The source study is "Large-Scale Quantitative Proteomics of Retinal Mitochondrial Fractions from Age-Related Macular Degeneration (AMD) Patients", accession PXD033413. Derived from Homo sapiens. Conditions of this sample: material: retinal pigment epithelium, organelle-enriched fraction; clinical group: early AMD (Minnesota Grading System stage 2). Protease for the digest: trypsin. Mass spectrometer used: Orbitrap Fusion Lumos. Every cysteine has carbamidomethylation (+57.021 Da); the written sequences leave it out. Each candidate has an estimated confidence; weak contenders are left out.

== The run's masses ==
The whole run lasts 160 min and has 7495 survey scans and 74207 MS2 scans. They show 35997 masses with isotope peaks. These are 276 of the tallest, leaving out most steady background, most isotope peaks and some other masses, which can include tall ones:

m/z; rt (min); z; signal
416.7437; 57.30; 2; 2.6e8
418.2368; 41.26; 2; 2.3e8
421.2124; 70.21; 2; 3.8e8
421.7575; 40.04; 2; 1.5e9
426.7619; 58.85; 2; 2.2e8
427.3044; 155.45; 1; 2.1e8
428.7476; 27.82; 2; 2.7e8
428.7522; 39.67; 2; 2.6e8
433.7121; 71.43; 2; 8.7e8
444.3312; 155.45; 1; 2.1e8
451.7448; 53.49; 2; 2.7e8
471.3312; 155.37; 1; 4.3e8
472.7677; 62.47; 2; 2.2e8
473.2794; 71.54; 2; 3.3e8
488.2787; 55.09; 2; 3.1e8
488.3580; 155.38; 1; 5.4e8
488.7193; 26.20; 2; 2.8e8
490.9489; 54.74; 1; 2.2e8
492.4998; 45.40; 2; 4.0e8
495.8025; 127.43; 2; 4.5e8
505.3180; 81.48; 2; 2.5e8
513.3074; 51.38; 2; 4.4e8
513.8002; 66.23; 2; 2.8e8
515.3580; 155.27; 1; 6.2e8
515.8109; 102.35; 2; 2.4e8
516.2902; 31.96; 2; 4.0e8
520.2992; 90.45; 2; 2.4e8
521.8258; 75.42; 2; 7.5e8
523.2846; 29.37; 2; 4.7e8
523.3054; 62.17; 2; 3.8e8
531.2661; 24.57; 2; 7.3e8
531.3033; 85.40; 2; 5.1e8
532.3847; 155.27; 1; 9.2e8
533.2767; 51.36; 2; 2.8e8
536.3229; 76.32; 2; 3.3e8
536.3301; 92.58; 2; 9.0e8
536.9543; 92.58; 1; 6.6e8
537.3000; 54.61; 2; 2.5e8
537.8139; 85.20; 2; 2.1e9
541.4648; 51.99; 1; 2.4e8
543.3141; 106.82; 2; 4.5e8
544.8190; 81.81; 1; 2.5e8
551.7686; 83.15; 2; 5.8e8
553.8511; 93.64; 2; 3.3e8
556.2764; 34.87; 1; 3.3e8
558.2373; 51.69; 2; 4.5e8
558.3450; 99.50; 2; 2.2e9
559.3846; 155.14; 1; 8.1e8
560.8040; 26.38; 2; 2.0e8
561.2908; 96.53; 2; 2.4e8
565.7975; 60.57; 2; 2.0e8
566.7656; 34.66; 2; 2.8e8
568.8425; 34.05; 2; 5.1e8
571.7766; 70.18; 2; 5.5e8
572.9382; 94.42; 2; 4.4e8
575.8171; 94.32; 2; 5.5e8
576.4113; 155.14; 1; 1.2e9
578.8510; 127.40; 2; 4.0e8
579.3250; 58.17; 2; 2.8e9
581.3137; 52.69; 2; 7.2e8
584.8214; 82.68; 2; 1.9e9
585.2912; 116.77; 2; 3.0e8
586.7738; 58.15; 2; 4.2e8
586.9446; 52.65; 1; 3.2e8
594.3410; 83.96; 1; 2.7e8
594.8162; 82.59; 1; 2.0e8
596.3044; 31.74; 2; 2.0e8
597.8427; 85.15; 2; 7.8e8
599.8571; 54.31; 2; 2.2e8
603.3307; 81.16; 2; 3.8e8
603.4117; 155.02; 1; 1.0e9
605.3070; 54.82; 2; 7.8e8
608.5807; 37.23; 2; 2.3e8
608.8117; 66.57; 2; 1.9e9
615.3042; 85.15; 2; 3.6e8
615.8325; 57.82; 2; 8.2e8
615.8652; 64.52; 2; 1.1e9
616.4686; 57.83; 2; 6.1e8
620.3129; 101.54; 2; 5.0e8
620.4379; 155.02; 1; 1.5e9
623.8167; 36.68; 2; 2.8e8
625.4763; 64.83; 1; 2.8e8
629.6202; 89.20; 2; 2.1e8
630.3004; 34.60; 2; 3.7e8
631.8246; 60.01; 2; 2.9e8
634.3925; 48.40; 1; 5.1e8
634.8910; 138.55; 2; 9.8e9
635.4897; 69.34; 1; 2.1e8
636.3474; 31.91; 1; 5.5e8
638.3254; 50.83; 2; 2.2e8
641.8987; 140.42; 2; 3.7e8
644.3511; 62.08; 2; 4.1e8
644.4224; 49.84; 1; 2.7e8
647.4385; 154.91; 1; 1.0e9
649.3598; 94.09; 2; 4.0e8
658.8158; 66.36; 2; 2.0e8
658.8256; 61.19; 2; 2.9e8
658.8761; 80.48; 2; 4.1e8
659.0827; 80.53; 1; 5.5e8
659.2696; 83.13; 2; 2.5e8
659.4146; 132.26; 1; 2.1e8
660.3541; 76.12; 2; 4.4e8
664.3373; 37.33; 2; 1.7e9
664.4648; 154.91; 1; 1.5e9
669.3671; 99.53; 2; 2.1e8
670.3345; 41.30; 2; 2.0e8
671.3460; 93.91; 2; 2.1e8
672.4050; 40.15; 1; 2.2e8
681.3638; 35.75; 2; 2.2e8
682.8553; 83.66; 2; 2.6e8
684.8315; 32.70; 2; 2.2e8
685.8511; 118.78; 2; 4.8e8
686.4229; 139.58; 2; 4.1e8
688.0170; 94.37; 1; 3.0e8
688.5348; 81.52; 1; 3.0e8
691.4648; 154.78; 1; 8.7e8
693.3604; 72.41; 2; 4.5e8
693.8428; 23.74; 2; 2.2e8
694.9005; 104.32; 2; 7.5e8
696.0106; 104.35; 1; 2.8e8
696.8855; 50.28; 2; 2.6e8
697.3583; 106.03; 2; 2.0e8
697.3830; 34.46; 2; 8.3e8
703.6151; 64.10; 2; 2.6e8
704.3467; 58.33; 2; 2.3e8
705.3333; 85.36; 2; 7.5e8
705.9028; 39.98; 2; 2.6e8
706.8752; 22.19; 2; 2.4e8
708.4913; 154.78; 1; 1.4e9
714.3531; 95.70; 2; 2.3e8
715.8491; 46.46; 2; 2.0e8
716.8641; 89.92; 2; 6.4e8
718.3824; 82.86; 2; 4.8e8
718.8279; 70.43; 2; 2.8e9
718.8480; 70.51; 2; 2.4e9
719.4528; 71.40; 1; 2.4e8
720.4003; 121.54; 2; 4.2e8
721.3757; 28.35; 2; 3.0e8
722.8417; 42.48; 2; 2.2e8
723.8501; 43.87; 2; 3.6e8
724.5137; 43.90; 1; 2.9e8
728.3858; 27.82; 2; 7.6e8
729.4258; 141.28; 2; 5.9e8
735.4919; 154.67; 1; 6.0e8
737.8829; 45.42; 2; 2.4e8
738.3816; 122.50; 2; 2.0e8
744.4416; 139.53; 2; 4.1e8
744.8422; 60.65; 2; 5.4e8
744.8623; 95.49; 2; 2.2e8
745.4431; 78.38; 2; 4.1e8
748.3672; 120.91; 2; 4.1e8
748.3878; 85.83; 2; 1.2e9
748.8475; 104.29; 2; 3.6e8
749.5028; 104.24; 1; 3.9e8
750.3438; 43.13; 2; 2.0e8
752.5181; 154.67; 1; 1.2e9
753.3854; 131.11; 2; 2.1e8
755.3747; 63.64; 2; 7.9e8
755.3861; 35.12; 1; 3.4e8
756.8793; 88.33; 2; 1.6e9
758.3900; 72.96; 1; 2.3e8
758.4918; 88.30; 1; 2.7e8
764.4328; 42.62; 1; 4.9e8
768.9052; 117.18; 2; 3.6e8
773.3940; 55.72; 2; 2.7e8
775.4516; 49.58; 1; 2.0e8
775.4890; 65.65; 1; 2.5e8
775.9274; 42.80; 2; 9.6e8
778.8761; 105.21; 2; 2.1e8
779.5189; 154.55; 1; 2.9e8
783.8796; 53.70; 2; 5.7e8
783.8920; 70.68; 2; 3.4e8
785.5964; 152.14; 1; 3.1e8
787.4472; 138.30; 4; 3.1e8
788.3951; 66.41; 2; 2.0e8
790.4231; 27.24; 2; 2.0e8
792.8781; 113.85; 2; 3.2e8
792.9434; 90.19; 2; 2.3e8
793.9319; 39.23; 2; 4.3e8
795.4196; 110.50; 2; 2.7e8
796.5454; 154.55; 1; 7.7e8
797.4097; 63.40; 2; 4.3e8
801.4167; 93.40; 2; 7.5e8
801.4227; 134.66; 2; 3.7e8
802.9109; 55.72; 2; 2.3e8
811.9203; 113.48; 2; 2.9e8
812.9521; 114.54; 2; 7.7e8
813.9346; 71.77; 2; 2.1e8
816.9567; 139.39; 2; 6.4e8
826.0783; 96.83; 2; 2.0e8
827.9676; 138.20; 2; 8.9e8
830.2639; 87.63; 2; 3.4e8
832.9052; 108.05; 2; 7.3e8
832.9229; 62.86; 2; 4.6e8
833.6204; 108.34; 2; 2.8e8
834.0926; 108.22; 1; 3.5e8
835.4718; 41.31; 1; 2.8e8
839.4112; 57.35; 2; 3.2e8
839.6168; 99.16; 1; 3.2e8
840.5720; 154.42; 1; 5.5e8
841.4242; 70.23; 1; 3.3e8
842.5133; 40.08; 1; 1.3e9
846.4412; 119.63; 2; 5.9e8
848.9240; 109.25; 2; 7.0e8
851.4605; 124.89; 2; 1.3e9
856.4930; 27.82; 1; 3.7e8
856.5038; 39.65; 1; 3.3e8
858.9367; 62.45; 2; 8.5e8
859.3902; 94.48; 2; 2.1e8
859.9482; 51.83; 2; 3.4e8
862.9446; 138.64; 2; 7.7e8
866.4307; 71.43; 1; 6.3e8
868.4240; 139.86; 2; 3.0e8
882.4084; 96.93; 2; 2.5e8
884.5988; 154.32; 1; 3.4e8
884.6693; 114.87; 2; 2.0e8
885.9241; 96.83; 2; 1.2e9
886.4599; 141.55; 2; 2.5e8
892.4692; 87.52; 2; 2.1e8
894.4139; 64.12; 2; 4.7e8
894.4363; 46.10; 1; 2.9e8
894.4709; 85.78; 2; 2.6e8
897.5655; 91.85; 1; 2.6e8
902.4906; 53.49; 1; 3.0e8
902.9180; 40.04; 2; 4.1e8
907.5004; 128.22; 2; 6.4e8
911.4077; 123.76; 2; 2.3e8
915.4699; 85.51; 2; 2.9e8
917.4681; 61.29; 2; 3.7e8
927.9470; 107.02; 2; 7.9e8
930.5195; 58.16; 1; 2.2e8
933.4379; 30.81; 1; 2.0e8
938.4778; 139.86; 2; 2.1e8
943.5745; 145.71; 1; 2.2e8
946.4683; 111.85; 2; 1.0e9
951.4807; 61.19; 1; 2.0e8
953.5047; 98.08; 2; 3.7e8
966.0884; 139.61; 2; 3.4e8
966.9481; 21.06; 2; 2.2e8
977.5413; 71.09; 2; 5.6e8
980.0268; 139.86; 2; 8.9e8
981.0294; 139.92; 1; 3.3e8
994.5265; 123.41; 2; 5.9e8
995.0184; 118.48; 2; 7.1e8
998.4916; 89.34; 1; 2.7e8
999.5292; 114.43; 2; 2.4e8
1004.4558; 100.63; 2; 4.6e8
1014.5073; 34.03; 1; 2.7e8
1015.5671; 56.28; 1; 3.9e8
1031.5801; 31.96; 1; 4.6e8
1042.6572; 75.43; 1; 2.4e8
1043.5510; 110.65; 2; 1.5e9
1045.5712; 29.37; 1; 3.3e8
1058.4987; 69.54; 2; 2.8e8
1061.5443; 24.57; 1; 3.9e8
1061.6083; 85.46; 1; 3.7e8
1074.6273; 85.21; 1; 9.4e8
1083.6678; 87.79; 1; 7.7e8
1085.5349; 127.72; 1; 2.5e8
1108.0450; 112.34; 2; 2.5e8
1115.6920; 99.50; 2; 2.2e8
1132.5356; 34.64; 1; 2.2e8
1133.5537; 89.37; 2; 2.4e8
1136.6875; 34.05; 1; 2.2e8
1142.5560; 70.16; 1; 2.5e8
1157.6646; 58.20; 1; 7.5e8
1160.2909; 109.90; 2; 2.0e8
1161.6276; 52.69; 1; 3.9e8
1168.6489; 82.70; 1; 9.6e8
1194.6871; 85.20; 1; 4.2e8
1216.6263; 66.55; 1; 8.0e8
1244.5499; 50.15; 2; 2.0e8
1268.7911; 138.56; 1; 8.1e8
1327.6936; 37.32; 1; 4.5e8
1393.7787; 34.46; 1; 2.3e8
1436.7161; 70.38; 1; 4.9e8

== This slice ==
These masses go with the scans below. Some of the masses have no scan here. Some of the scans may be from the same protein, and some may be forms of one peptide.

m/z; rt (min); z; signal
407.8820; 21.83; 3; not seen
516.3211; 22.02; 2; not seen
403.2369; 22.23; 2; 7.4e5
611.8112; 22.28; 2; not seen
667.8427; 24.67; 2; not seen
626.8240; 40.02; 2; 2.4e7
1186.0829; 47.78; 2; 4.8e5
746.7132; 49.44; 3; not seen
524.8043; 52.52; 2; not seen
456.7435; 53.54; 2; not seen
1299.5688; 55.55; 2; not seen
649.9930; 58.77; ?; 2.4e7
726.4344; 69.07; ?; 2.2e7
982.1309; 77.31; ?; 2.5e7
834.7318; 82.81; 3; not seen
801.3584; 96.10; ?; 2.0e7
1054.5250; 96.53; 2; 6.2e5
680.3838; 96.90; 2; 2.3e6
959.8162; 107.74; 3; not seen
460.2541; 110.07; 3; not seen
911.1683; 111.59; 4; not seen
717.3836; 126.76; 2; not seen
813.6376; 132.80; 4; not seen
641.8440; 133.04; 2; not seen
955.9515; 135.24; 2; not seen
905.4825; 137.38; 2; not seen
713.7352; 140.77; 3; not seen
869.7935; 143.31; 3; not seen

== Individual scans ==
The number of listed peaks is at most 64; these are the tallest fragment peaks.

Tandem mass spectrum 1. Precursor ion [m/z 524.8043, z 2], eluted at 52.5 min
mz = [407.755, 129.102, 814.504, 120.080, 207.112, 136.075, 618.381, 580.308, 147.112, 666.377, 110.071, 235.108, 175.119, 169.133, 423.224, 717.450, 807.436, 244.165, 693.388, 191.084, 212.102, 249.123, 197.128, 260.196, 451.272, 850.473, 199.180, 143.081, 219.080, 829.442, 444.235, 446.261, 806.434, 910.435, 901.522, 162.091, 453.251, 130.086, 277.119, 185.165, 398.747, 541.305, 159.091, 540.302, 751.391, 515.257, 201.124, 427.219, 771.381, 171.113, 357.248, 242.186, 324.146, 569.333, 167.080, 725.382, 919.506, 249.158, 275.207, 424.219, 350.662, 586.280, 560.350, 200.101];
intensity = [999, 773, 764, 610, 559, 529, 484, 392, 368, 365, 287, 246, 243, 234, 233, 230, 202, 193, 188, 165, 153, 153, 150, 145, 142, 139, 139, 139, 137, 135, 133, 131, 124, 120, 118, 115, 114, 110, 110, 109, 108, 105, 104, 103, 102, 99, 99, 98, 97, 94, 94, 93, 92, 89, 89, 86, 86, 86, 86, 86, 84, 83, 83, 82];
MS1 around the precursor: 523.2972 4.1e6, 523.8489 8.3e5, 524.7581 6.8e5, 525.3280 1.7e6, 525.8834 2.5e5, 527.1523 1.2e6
Candidate peptides:
* FSPVTELKK: 99%
From: ATP-dependent 6-phosphofructokinase, liver type (PFKL, P17858)
Matched peaks: y7++ = 407.76; y1-H2O+ = 129.10; y7+ = 814.50; immonium F = 120.08; a2+ = 207.11; y5+ = 618.38; y1+ = 147.11; b2+ = 235.11; y6+ = 717.45; y8++ = 451.27; y1-NH3+ = 130.09; y7-H2O++ = 398.75; int PVTEL = 540.30; int PVTE = 427.22; y2+ = 275.21

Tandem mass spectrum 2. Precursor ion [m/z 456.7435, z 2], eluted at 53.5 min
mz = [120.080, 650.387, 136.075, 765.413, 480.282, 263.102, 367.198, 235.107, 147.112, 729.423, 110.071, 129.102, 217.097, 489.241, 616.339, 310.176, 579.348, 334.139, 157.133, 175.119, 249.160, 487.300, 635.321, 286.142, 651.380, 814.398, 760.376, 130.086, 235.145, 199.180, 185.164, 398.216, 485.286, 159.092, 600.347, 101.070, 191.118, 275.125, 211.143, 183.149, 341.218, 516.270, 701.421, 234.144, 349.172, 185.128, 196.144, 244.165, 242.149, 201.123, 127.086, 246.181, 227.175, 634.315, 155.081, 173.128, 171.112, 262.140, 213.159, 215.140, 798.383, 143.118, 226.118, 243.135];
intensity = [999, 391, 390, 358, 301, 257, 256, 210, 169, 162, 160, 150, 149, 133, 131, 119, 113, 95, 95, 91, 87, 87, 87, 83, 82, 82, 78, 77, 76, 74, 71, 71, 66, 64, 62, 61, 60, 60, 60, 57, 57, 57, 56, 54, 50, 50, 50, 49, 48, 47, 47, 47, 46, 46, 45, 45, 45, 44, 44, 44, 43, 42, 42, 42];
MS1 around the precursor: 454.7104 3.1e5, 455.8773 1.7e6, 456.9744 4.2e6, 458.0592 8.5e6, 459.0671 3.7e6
Candidate peptides:
* FDAVIGYK: 99%
From: Estradiol 17-beta-dehydrogenase 11 (HSD17B11, Q8NBQ5)
Matched peaks: immonium F = 120.08; y6+ = 650.39; immonium Y = 136.08; y7+ = 765.41; y4+ = 480.28; b2+ = 263.10; y3+ = 367.20; a2+ = 235.11; y1+ = 147.11; y1-H2O+ = 129.10; y2+ = 310.18; y5+ = 579.35; b3+ = 334.14; int DAV = 286.14; y1-NH3+ = 130.09; int VI-CO = 185.16; int AVIG = 341.22; int AV = 171.11; int VI = 213.16; int AV-CO = 143.12

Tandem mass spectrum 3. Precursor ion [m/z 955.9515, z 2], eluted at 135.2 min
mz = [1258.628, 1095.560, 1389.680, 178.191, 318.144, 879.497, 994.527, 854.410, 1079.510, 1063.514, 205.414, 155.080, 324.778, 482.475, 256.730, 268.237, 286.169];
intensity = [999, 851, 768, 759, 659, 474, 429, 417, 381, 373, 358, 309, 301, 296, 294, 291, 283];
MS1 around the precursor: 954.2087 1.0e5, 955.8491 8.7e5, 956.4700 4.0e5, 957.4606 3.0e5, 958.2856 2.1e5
Candidate peptides:
* GFPGYMYTDLATIYE[+14.0157]R: 25%
* GFPGYMYTDLATIYER[+14.0157]: 10%
Too few site-determining ions to place the modification firmly.
From: V-type proton ATPase subunit B, brain isoform (ATP6V1B2, P21281) (or a close relative), if the peptide is right
Matched peaks, assuming the first: y10+ = 1258.63; y9+ = 1095.56; y11+ = 1389.68; int PGY = 318.14; y7+ = 879.50; y8+ = 994.53; int PG = 155.08

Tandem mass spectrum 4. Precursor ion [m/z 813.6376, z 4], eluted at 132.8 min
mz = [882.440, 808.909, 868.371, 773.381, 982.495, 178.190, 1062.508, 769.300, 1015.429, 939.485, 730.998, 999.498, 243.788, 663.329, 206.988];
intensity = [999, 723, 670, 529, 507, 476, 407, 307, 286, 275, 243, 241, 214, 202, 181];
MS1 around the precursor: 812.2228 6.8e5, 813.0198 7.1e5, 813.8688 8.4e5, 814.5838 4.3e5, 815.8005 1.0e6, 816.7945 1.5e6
Candidate peptides:
* NCHAGTQVFLCSLFAPVCLDRPIYPCR: 90%
From: Secreted frizzled-related protein 1 (SFRP1, Q8N474)
Matched peaks: y14++ = 882.44; y13++ = 808.91; b8+ = 868.37; y12++ = 773.38; y16++ = 982.50; y17++ = 1062.51; b7+ = 769.30; b9+ = 1015.43

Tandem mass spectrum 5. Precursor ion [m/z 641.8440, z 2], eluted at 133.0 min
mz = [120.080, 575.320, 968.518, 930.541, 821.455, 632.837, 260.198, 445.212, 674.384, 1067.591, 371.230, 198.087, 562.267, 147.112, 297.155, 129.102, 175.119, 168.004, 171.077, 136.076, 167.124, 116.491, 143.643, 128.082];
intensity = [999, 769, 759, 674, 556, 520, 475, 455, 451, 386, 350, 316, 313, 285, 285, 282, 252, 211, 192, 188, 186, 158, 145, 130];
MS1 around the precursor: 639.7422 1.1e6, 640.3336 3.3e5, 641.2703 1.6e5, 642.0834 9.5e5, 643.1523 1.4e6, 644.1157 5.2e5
Candidate peptides:
* QSVFFVWELK: 99%
From: Trafficking protein particle complex subunit 10 (TRAPPC10, P48553)
Matched peaks: immonium F = 120.08; y4+ = 575.32; y7+ = 968.52; y6+ = 821.46; precursor-H2O++ = 632.84; y2+ = 260.20; b4-NH3+ = 445.21; y5+ = 674.38; y8+ = 1067.59; y3-H2O+ = 371.23; b2-H2O+ = 198.09; int FVWE = 562.27; y1+ = 147.11; b3-H2O+ = 297.16; y1-H2O+ = 129.10

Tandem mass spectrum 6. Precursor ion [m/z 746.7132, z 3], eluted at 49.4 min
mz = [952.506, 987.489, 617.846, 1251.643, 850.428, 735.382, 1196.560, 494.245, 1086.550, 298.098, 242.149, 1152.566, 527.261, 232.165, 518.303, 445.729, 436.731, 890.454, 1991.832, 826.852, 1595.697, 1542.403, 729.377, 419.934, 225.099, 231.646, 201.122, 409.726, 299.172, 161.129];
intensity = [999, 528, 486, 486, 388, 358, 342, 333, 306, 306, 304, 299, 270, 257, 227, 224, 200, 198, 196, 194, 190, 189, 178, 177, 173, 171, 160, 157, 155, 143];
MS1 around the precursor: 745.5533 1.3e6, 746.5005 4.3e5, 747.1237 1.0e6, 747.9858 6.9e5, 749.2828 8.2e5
Candidate peptides: unknown

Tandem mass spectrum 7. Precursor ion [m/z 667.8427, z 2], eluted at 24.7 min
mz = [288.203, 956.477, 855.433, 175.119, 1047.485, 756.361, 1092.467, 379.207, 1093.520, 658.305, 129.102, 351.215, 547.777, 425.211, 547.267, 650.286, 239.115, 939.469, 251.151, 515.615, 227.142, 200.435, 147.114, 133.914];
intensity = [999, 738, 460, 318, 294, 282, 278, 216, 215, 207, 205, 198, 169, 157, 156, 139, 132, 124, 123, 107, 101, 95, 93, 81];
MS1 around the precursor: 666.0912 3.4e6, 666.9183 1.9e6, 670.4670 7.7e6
Candidate peptides:
* GALHTVSHEDIR: 99%
From: Liprin-alpha-1 (PPFIA1, Q13136)
Matched peaks: y2+ = 288.20; y8+ = 956.48; y7+ = 855.43; y1+ = 175.12; b10+ = 1047.49; y6+ = 756.36; b4+ = 379.21; y9+ = 1093.52; a4+ = 351.22; int HTVS = 425.21; y9++ = 547.27; int HT = 239.12; int LH = 251.15

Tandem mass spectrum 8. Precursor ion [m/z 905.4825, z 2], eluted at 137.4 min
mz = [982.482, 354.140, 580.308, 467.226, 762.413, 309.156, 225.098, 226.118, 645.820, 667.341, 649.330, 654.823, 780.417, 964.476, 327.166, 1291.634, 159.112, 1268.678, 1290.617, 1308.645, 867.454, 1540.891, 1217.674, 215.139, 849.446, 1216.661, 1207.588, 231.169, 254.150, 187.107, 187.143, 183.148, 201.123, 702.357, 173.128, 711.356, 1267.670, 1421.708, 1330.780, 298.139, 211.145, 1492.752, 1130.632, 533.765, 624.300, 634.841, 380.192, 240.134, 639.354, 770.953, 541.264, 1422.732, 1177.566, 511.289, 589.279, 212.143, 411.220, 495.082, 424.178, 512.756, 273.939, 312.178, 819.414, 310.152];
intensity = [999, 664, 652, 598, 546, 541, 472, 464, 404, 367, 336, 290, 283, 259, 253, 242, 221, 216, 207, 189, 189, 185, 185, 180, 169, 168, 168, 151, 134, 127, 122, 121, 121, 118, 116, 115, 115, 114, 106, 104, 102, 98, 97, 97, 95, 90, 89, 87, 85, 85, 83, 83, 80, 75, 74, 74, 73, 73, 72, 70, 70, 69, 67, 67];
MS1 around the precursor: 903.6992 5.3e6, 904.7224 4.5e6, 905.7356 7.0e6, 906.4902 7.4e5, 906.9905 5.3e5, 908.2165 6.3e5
Candidate peptides:
* SHEILSISDPQTLASVL: 99%
From: Retinol-binding protein 3 (RBP3, P10745)
Matched peaks: b9+ = 982.48; b3+ = 354.14; b5+ = 580.31; b4+ = 467.23; b7-H2O+ = 762.41; int PQT-H2O = 309.16; b2+ = 225.10; int PQ = 226.12; b12-H2O++ = 645.82; b6+ = 667.34; b6-H2O+ = 649.33; b12++ = 654.82; b7+ = 780.42; b9-H2O+ = 964.48; int PQT = 327.17; b12-NH3+ = 1291.63; int SV-CO = 159.11; b12-H2O+ = 1290.62; b12+ = 1308.65; b8+ = 867.45; int TL = 215.14; b8-H2O+ = 849.45; b11+ = 1207.59; y2+ = 231.17; int SV = 187.11; int TL-CO = 187.14; int LS = 201.12; b13-H2O++ = 702.36; int LS-CO = 173.13; b13++ = 711.36; b13+ = 1421.71; b14+ = 1492.75; int HEI = 380.19; int PQTLA = 511.29

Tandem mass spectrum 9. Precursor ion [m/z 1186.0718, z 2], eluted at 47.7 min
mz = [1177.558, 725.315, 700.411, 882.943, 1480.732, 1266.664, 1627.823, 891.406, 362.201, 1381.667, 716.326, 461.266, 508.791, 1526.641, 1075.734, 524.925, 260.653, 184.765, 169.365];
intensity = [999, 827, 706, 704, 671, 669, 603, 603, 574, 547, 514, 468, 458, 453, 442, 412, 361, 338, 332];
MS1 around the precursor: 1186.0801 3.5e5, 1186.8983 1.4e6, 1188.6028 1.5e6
Candidate peptides:
* SLENYHFVDEHGKDQGINIR: 90%
From: Clathrin interactor 1 (CLINT1, Q14677)
Matched peaks: precursor-NH3++ = 1177.56; y6+ = 700.41; y15++ = 882.94; y13+ = 1480.73; y11+ = 1266.66; y14+ = 1627.82; b7+ = 891.41; y12+ = 1381.67

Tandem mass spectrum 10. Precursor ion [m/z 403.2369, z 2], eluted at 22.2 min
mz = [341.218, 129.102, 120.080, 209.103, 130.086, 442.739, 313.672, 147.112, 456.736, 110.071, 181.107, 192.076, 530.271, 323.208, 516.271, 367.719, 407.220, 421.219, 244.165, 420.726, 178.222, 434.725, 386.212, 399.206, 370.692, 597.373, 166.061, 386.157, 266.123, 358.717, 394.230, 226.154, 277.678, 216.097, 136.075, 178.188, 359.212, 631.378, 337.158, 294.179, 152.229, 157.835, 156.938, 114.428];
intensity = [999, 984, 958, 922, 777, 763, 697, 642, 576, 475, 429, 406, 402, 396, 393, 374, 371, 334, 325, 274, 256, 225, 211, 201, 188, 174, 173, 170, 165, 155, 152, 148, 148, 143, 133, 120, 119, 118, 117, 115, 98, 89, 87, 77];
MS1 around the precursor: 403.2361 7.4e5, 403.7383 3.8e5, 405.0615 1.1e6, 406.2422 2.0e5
Candidate peptides:
* AHQKPPK: 99%
From: ATP-dependent 6-phosphofructokinase, liver type (PFKL, P17858)
Matched peaks: y3+ = 341.22; y1-H2O+ = 129.10; b2+ = 209.10; y1-NH3+ = 130.09; y1+ = 147.11; immonium H = 110.07; a2+ = 181.11; y3-H2O+ = 323.21; y6++ = 367.72; y2+ = 244.17; y5+ = 597.37; precursor-H2O++ = 394.23; y2-H2O+ = 226.15; b3+ = 337.16

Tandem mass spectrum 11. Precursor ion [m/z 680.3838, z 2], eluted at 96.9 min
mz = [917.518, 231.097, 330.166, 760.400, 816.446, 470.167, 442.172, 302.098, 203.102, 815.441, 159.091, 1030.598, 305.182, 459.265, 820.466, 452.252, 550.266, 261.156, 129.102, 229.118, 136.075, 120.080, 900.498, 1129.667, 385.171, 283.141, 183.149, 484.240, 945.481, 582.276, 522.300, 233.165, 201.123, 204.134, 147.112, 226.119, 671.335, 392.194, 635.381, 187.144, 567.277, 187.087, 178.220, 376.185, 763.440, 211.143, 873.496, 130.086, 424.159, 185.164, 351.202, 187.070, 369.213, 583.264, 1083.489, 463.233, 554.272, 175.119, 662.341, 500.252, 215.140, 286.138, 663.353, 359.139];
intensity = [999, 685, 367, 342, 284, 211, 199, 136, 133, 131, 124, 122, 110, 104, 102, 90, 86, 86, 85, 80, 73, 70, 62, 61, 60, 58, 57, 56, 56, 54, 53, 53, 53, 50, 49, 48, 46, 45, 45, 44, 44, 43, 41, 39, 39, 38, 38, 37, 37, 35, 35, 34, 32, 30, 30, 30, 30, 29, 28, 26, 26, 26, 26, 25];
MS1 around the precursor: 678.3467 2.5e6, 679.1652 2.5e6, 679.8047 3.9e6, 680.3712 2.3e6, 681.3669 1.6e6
Candidate peptides:
* TEVLPGQLGYLR[+14.0157]: 55%
From: Retinol-binding protein 3 (RBP3, P10745), if the peptide is right
Matched peaks: y8+ = 917.52; b2+ = 231.10; b3+ = 330.17; a2+ = 203.10; y9+ = 1030.60; y8++ = 459.27; y7+ = 820.47; int EV = 229.12; immonium Y = 136.08; y8-NH3+ = 900.50; y10+ = 1129.67; int PGQ = 283.14; int LP-CO = 183.15; y4+ = 522.30; int EV-CO = 201.12; y5+ = 635.38; y6+ = 763.44; int LP = 211.14

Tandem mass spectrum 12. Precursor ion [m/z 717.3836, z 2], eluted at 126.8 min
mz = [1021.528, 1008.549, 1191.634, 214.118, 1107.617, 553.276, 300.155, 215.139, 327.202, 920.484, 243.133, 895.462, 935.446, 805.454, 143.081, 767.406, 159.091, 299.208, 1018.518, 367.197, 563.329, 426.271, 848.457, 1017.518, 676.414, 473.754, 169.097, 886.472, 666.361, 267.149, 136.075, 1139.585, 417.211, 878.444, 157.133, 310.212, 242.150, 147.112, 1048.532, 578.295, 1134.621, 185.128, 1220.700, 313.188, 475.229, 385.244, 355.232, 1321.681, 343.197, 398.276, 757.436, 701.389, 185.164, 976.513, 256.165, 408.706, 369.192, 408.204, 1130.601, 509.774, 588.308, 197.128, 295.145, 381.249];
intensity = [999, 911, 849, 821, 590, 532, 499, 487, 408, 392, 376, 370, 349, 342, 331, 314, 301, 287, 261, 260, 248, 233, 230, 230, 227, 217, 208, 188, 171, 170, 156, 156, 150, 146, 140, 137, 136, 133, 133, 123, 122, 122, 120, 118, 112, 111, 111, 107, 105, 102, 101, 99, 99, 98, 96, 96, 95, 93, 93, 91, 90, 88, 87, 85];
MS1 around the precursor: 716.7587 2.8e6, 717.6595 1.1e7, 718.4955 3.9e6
Candidate peptides:
* LEGLTDEINFLR[+14.0157]: 85%
From: Keratin, type II cytoskeletal 8 (KRT8, P05787) (or a close relative)
Matched peaks: y8+ = 1021.53; y10+ = 1191.63; b3+ = 300.16; a2+ = 215.14; y7+ = 920.48; b2+ = 243.13; y6+ = 805.45; y4+ = 563.33; y5+ = 676.41; y9+ = 1134.62

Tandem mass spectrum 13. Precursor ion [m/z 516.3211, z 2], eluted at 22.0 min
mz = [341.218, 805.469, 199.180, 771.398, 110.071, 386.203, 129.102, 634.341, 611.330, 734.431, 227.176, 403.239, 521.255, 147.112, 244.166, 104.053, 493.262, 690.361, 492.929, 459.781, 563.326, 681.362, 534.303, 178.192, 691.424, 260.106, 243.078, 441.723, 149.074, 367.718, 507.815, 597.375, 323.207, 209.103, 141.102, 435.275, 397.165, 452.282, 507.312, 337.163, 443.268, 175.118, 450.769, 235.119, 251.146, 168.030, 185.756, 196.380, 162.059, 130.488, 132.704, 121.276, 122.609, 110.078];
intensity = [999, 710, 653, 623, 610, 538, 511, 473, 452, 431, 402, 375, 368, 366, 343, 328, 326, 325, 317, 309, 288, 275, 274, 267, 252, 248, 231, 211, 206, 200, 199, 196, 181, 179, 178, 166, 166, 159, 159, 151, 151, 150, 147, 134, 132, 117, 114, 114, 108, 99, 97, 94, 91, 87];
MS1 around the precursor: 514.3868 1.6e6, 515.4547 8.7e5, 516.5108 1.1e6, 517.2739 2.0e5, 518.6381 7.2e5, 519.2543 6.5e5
Against scan 10, this peptide measures about 226.17 Da heavier. Shared peaks include that scan's y1+, y2+, y3+, y5+ and y6++. Shifted by that mass: that scan's b2+ to 435.28 (b4+ here), b3+ to 563.33 (b5+ here).
Candidate peptides:
* LLAHQKPPK: 99%
From: ATP-dependent 6-phosphofructokinase, liver type (PFKL, P17858)
Matched peaks: y3+ = 341.22; y7+ = 805.47; a2+ = 199.18; immonium H = 110.07; y1-H2O+ = 129.10; y6+ = 734.43; b2+ = 227.18; y7++ = 403.24; y1+ = 147.11; y2+ = 244.17; y8++ = 459.78; b5+ = 563.33; b6+ = 691.42; y6++ = 367.72; precursor-NH3++ = 507.82; y5+ = 597.38; y3-H2O+ = 323.21; int AH = 209.10; b4+ = 435.28; y4-NH3+ = 452.28; precursor-H2O++ = 507.31; int AHQ = 337.16; b8++ = 443.27

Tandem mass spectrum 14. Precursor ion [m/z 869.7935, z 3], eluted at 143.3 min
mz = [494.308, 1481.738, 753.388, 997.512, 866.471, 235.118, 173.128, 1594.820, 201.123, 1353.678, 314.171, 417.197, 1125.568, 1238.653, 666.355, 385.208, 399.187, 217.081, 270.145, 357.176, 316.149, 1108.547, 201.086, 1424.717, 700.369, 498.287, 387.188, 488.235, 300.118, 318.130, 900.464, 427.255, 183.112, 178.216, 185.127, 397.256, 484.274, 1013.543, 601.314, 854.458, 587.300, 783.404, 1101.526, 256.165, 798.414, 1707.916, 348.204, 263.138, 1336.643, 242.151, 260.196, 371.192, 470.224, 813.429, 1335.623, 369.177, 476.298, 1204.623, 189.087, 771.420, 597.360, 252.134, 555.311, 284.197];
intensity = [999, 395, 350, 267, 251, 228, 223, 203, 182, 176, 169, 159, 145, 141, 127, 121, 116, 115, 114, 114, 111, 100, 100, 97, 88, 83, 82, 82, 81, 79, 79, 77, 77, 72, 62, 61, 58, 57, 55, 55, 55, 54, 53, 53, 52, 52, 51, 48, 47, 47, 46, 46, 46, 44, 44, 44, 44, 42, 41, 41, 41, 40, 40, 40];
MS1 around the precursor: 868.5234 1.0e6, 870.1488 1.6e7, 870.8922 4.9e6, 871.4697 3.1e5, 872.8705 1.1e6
Candidate peptides:
* VTSEVALAEILGADLQMLSGDPHLK: 98%
From: Retinol-binding protein 3 (RBP3, P10745)
Matched peaks: y4+ = 494.31; y14+ = 1481.74; y7+ = 753.39; y9+ = 997.51; y8+ = 866.47; int PH = 235.12; a2+ = 173.13; y15+ = 1594.82; b2+ = 201.12; y12+ = 1353.68; int LAE = 314.17; b4+ = 417.20; y10+ = 1125.57; y11+ = 1238.65; y6+ = 666.36; int ALAE = 385.21; b4-H2O+ = 399.19; int SE = 217.08; b3-H2O+ = 270.15; int DLQ = 357.18; int SEV = 316.15; y10-NH3+ = 1108.55; int AE = 201.09; y13+ = 1424.72; int SEVA = 387.19; int TSE-H2O = 300.12; int TSE = 318.13; b9+ = 900.46; int LAEI = 427.26; b2-H2O+ = 183.11; int AL = 185.13; y3+ = 397.26; b10+ = 1013.54; y16++ = 854.46; b6+ = 587.30; int ALA = 256.17; y16+ = 1707.92; int PHL = 348.20; y12-NH3+ = 1336.64; int LQ = 242.15; y2+ = 260.20; y4-H2O+ = 476.30; int TS = 189.09; b8+ = 771.42; int VAL = 284.20

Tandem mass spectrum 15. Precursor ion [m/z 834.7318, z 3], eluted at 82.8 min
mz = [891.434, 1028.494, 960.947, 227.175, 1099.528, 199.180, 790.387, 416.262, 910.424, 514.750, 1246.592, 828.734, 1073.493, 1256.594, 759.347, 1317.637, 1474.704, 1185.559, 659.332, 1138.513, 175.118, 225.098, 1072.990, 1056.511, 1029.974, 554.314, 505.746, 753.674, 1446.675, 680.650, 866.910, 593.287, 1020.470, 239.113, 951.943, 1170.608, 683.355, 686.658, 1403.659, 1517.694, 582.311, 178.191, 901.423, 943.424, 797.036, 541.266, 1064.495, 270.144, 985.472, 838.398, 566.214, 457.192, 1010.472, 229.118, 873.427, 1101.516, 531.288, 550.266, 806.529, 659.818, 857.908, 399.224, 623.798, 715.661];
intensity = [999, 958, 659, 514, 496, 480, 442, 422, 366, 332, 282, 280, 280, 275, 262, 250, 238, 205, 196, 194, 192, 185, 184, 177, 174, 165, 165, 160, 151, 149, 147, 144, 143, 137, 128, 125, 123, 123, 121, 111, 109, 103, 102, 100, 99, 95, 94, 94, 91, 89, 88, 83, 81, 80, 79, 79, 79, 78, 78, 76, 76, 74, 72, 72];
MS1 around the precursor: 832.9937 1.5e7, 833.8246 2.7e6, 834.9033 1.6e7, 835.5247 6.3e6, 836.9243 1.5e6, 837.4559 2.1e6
Candidate peptides:
* ILMSHTSGSAAEAFAHTMQDLQR: 99%
From: Retinol-binding protein 3 (RBP3, P10745)
Matched peaks: y7+ = 891.43; y8+ = 1028.49; y18++ = 960.95; b2+ = 227.18; y9+ = 1099.53; a2+ = 199.18; y6+ = 790.39; y3+ = 416.26; y17++ = 910.42; y8++ = 514.75; y10+ = 1246.59; precursor-H2O+++ = 828.73; y20++ M+1 = 1073.49; b13+ = 1256.59; y21+++ = 759.35; y11+ = 1317.64; b15+ = 1474.70; b12+ = 1185.56; y21++ = 1138.51; y1+ = 175.12; int SH = 225.10; y20++ = 1072.99; b11+ = 1056.51; a5+ = 554.31; y8-H2O++ = 505.75; y12+ = 1446.68; y16++ = 866.91; b12++ = 593.29; y19-H2O++ = 1020.47; int HT = 239.11; y18-H2O++ = 951.94; b6+ = 683.36; b14+ = 1403.66; b5+ = 582.31; y17-H2O++ = 901.42; y22+++ = 797.04; y9-H2O++ = 541.27; b10+ = 985.47; y15++ = 838.40; y8-H2O+ = 1010.47; int DL = 229.12; y7-H2O+ = 873.43; y4+ = 531.29; y9++ = 550.27; y16-H2O++ = 857.91; y10++ = 623.80; y20+++ = 715.66

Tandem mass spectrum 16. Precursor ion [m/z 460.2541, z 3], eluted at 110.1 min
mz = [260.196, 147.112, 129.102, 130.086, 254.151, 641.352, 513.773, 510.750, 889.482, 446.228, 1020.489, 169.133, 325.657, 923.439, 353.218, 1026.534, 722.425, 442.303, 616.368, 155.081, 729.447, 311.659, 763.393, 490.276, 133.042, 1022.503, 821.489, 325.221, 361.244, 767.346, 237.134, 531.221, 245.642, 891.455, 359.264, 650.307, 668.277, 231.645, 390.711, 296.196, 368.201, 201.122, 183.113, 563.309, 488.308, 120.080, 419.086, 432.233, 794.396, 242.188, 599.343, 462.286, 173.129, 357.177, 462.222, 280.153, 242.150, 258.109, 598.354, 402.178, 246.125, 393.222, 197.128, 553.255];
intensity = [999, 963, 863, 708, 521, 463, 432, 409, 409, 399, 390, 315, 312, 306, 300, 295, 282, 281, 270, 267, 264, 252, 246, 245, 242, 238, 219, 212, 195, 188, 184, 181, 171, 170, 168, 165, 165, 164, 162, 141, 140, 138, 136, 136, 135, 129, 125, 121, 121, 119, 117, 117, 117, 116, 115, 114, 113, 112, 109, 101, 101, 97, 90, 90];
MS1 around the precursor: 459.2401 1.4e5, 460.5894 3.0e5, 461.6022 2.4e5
Candidate peptides:
* PGVVHCLQEVLK: 99%
From: Retinol-binding protein 3 (RBP3, P10745)
Matched peaks: y2+ = 260.20; y1+ = 147.11; y1-H2O+ = 129.10; y1-NH3+ = 130.09; b3+ = 254.15; y11++ = 641.35; y8++ = 513.77; b9++ = 510.75; y7+ = 889.48; b8++ = 446.23; b9+ = 1020.49; b6++ = 325.66; b4+ = 353.22; y8+ = 1026.53; y5+ = 616.37; b2+ = 155.08; y6+ = 729.45; b7+ = 763.39; b5+ = 490.28; immonium C(cam) = 133.04; a4+ = 325.22; int VH = 237.13; int CLQE = 531.22; b5++ = 245.64; b8+ = 891.46; y3+ = 359.26; b6+ = 650.31; y9++ = 563.31; y4+ = 488.31; y2-H2O+ = 242.19; y5-NH3+ = 599.34; int QEV = 357.18; int LQ = 242.15; int QE = 258.11; y5-H2O+ = 598.35; int CLQ = 402.18; int GVVH = 393.22

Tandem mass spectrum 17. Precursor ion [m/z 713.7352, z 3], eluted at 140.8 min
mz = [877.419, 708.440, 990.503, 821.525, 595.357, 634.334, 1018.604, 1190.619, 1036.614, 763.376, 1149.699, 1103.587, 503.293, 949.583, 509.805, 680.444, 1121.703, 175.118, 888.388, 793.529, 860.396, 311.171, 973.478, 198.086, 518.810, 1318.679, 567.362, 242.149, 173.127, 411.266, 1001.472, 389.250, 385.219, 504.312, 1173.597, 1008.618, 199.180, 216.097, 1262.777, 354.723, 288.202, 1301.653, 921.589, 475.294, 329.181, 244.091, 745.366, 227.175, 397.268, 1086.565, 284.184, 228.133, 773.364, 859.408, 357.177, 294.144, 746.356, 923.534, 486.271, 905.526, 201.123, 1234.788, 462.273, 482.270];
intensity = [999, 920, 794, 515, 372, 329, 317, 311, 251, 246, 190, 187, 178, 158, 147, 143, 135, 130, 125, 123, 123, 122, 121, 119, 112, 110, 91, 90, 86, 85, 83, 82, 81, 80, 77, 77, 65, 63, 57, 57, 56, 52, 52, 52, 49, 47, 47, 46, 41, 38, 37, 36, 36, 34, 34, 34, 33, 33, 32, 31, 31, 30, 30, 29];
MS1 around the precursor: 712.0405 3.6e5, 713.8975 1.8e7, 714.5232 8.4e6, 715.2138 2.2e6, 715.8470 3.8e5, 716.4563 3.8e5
Candidate peptides:
* IRDPILLQSLLNEMNTLR: 99%
From: Bestrophin-1 (BEST1, O76090)
Matched peaks: y7+ = 877.42; b6+ = 708.44; y8+ = 990.50; b7+ = 821.53; b5+ = 595.36; y5+ = 634.33; b9-H2O+ = 1018.60; y10+ = 1190.62; b9+ = 1036.61; y6+ = 763.38; b10+ = 1149.70; y9+ = 1103.59; y4+ = 503.29; b8+ = 949.58; b9-H2O++ = 509.81; a6+ = 680.44; a10+ = 1121.70; y1+ = 175.12; a7+ = 793.53; y7-NH3+ = 860.40; int LQS-H2O = 311.17; y8-NH3+ = 973.48; int QS-H2O = 198.09; b9++ = 518.81; y11+ = 1318.68; a5+ = 567.36; int LQ = 242.15; int SL-CO = 173.13; b7++ = 411.27; y3+ = 389.25; b3+ = 385.22; y10-NH3+ = 1173.60; a9+ = 1008.62; int IL-CO = 199.18; int QS = 216.10; b11+ = 1262.78; b6++ = 354.72; y2+ = 288.20; y11-NH3+ = 1301.65; a8+ = 921.59; b8++ = 475.29; int LQS = 329.18; int NE = 244.09; y6-H2O+ = 745.37; int IL = 227.18; y9-NH3+ = 1086.57; int LN = 228.13; y7-H2O+ = 859.41; int LNE = 357.18; y6-NH3+ = 746.36; y4-NH3+ = 486.27; int SL = 201.12; a11+ = 1234.79; b4+ = 482.27

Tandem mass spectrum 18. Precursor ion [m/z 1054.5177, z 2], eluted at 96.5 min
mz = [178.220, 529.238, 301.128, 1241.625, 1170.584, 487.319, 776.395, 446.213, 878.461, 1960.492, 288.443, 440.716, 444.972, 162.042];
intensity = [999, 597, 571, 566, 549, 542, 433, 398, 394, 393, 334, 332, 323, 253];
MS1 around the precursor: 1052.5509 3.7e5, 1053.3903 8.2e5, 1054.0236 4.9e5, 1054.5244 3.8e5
Candidate peptides:
* HYLDLSHATIEMYTSIGR at M+1: 60%
From: Trafficking protein particle complex subunit 10 (TRAPPC10, P48553), if the peptide is right
Matched peaks: b4+ = 529.24; b2+ = 301.13; y11+ = 1241.63; y10+ = 1170.58

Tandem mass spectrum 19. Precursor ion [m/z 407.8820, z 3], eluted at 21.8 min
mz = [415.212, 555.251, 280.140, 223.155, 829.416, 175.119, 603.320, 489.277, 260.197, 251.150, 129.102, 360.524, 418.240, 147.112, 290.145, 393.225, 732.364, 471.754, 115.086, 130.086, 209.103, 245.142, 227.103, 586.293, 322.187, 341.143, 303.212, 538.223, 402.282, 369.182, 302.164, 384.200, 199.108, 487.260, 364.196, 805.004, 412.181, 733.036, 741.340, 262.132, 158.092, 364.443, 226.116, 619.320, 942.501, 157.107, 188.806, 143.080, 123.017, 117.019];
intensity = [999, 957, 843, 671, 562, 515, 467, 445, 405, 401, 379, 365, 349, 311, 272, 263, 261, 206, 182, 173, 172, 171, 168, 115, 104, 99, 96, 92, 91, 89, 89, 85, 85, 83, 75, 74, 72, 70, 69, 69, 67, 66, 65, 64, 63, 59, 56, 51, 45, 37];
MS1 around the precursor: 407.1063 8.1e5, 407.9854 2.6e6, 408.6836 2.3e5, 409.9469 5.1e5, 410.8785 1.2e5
Candidate peptides:
* AAHIPENAKDR: 99%
From: Retinol-binding protein 3 (RBP3, P10745)
Matched peaks: y7++ = 415.21; b3+ = 280.14; int HI-CO = 223.16; y7+ = 829.42; y1+ = 175.12; y5+ = 603.32; y4+ = 489.28; int HI = 251.15; y9+++ = 360.52; y3+ = 418.24; y2+ = 290.15; b4+ = 393.23; y6+ = 732.36; y8++ = 471.75; a2+ = 115.09; int AH = 209.10; y4++ = 245.14; int PE = 227.10; y5-NH3+ = 586.29; int AHI = 322.19; int PEN = 341.14; y5++ = 302.16; y10+++ = 384.20; int PE-CO = 199.11; int PENA = 412.18; b3-H2O+ = 262.13; y1-NH3+ = 158.09; b6+ = 619.32; y8+ = 942.50; y1-H2O+ = 157.11; b2+ = 143.08

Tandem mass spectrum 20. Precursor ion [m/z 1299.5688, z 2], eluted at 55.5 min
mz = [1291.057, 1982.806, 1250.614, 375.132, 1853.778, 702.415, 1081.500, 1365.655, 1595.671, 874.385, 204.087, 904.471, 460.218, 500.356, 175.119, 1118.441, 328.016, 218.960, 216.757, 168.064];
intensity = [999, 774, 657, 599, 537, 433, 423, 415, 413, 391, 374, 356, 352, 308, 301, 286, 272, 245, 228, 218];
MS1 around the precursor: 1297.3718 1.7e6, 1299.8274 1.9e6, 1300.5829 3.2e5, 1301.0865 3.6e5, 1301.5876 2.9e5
Candidate peptides:
* MENLKEEEDDDSSTASDSDVLIR: 99%
From: Transmembrane protein 104 (TMEM104, Q8NE00)
Matched peaks: precursor-NH3++ = 1291.06; y18+ = 1982.81; y12+ = 1250.61; b3+ = 375.13; y17+ = 1853.78; y6+ = 702.42; y13+ = 1365.66; y15+ = 1595.67; b7+ = 874.39; y8+ = 904.47; y4+ = 500.36; y1+ = 175.12

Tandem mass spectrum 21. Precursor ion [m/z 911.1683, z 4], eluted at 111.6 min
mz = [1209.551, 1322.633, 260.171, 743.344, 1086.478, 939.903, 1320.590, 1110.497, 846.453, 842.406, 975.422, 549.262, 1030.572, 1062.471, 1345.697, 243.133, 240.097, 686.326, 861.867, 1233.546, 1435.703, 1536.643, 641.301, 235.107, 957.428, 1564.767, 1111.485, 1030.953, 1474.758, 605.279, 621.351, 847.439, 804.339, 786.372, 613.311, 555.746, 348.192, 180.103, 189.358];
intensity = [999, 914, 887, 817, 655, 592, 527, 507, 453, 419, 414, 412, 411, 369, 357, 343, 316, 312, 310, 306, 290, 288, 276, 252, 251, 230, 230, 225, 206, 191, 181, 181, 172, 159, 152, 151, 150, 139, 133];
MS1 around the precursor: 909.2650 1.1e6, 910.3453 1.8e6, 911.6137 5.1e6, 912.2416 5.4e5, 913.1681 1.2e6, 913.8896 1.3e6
Candidate peptides:
* FLNEHPGGEEVLLEQAGVDASESFEDVGHSSDAR[+14.0157]: 80%
* FLNEHPGGEEVLLEQAGVDASESFEDVGHSSD[+14.0157]AR: 5%
Too few site-determining ions to place the modification firmly.
From: Cytochrome b5 type B (CYB5B, O43169)
Matched peaks, assuming the first: b11+ = 1209.55; b12+ = 1322.63; y2+ = 260.17; y7+ = 743.34; y10+ = 1086.48; y18++ = 939.90; y12+ = 1320.59; b10+ = 1110.50; y8+ = 842.41; y19++ = 975.42; y5+ = 549.26; int LE = 243.13; y6+ = 686.33; y16++ = 861.87; y11+ = 1233.55; b13+ = 1435.70; y14+ = 1536.64; b5+ = 641.30; int SF = 235.11; y9+ = 957.43; b14+ = 1564.77; y20-NH3++ = 1030.95; b11++ = 605.28; y15++ = 804.34; a5+ = 613.31; b10++ = 555.75

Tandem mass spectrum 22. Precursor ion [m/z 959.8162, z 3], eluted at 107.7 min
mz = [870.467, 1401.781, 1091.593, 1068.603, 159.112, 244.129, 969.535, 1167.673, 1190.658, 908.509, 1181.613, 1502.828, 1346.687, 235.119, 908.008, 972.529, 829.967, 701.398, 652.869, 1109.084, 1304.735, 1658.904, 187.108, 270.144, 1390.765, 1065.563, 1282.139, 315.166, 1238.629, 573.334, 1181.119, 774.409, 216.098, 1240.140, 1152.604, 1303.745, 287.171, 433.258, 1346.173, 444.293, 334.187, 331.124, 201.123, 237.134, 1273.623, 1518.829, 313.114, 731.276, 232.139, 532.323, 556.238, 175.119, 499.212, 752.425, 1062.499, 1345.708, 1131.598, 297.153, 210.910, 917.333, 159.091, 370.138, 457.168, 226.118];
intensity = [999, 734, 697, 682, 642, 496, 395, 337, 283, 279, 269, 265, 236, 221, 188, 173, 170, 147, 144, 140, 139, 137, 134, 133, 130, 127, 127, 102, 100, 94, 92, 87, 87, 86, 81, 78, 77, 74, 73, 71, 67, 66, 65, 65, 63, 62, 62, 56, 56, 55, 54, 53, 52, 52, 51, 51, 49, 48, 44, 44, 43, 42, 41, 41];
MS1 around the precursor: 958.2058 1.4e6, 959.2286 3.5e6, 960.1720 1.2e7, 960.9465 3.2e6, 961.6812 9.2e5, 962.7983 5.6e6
Candidate peptides:
* SVGASDGSSWEGVGVTPHVVVPAEE[+14.0157]ALAR: 45%
* SVGASDGSSWEGVGVTPHVVVPAEEALAR[+14.0157]: 25%
Too few site-determining ions to place the modification firmly.
From: Retinol-binding protein 3 (RBP3, P10745), if the peptide is right
Matched peaks, assuming the first: y8+ = 870.47; y13+ = 1401.78; y10+ = 1068.60; a2+ = 159.11; b3+ = 244.13; y9+ = 969.54; y11+ = 1167.67; y18++ M+1 = 908.51; y14+ = 1502.83; int PH = 235.12; y18++ = 908.01; y19++ = 972.53; y16++ = 829.97; y13++ = 701.40; y12++ = 652.87; y21++ = 1109.08; y12+ = 1304.74; b2+ = 187.11; y20++ = 1065.56; y25++ = 1282.14; b4+ = 315.17; y24++ = 1238.63; y5+ = 573.33; y23++ = 1181.12; int GAS = 216.10; y22++ = 1152.60; y5++ = 287.17; int PHVV = 433.26; y27++ = 1346.17; int PHV = 334.19; int GASD = 331.12; int VT = 201.12; int HV = 237.13; y25-NH3++ = 1273.62; int PHVVV = 532.32; b7-H2O+ = 556.24; y1+ = 175.12; b6-H2O+ = 499.21; b4-H2O+ = 297.15; immonium W = 159.09; b3-H2O+ = 226.12

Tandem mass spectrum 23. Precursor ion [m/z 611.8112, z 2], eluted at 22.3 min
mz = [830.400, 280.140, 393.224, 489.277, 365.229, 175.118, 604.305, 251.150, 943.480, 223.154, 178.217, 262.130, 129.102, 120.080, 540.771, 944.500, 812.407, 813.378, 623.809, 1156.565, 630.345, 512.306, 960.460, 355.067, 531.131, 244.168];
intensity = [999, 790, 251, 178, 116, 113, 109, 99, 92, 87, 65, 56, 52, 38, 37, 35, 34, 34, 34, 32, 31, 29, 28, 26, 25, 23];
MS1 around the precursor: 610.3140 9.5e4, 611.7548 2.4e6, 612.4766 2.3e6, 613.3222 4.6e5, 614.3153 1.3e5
Relative to scan 19, this peptide measures about 0.98 Da heavier. Shared peaks include that scan's b3+, b4+, y1+ and y4+. Moved by the same mass: that scan's y5+ to 604.31, y7+ to 830.40, y8+ to 943.48.
Candidate peptides:
* AAHIPEN[+0.9840]AKDR: 99%
From: Retinol-binding protein 3 (RBP3, P10745)
Matched peaks: y7+ = 830.40; b3+ = 280.14; b4+ = 393.22; y4+ = 489.28; a4+ = 365.23; y1+ = 175.12; y5+ = 604.31; int HI = 251.15; y8+ = 943.48; int HI-CO = 223.15; b3-H2O+ = 262.13; y9++ = 540.77; y7-NH3+ = 813.38

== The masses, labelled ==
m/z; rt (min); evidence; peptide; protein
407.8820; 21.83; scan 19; AAHIPENAKDR; RBP3
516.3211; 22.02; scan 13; LLAHQKPPK; PFKL
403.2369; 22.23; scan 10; AHQKPPK; PFKL
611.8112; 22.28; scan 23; AAHIPEN[+0.9840]AKDR; RBP3
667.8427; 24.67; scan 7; GALHTVSHEDIR; PPFIA1
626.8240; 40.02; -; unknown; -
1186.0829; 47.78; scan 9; SLENYHFVDEHGKDQGINIR; CLINT1
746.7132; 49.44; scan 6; unknown; -
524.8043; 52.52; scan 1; FSPVTELKK; PFKL
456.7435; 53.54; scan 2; FDAVIGYK; HSD17B11
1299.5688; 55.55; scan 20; MENLKEEEDDDSSTASDSDVLIR; TMEM104
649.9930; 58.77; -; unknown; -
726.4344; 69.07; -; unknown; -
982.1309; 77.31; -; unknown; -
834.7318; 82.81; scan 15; ILMSHTSGSAAEAFAHTMQDLQR; RBP3
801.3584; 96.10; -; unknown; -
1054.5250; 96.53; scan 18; HYLDLSHATIEMYTSIGR at M+1 (uncertain); TRAPPC10, if the peptide is right
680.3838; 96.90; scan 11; TEVLPGQLGYLR[+14.0157] (uncertain); RBP3, if the peptide is right
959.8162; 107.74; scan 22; SVGASDGSSWEGVGVTPHVVVPAEE[+14.0157]ALAR (only a guess); RBP3, if the peptide is right
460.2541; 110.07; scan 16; PGVVHCLQEVLK; RBP3
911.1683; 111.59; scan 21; FLNEHPGGEEVLLEQAGVDASESFEDVGHSSDAR[+14.0157] (site uncertain); CYB5B
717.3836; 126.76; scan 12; LEGLTDEINFLR[+14.0157]; KRT8 (or a close relative)
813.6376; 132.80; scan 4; NCHAGTQVFLCSLFAPVCLDRPIYPCR; SFRP1
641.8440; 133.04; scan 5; QSVFFVWELK; TRAPPC10
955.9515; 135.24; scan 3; GFPGYMYTDLATIYE[+14.0157]R (only a guess); ATP6V1B2 (or a close relative), if the peptide is right
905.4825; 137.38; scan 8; SHEILSISDPQTLASVL; RBP3
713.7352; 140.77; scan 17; IRDPILLQSLLNEMNTLR; BEST1
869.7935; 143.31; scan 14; VTSEVALAEILGADLQMLSGDPHLK; RBP3

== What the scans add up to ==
- Scans 1, 10 and 13: 3 peptides of ATP-dependent 6-phosphofructokinase, liver type (PFKL, P17858). These scans cover residues 387-395 and 719-727 of its 780 residues.
- Scans 8, 14, 15, 16, 19 and 23: 5 peptides of Retinol-binding protein 3 (RBP3, P10745). These scans cover residues 58-74, 327-338, 842-864 and 975-1010 of its 1247 residues. Scans 11 and 22 may belong here too.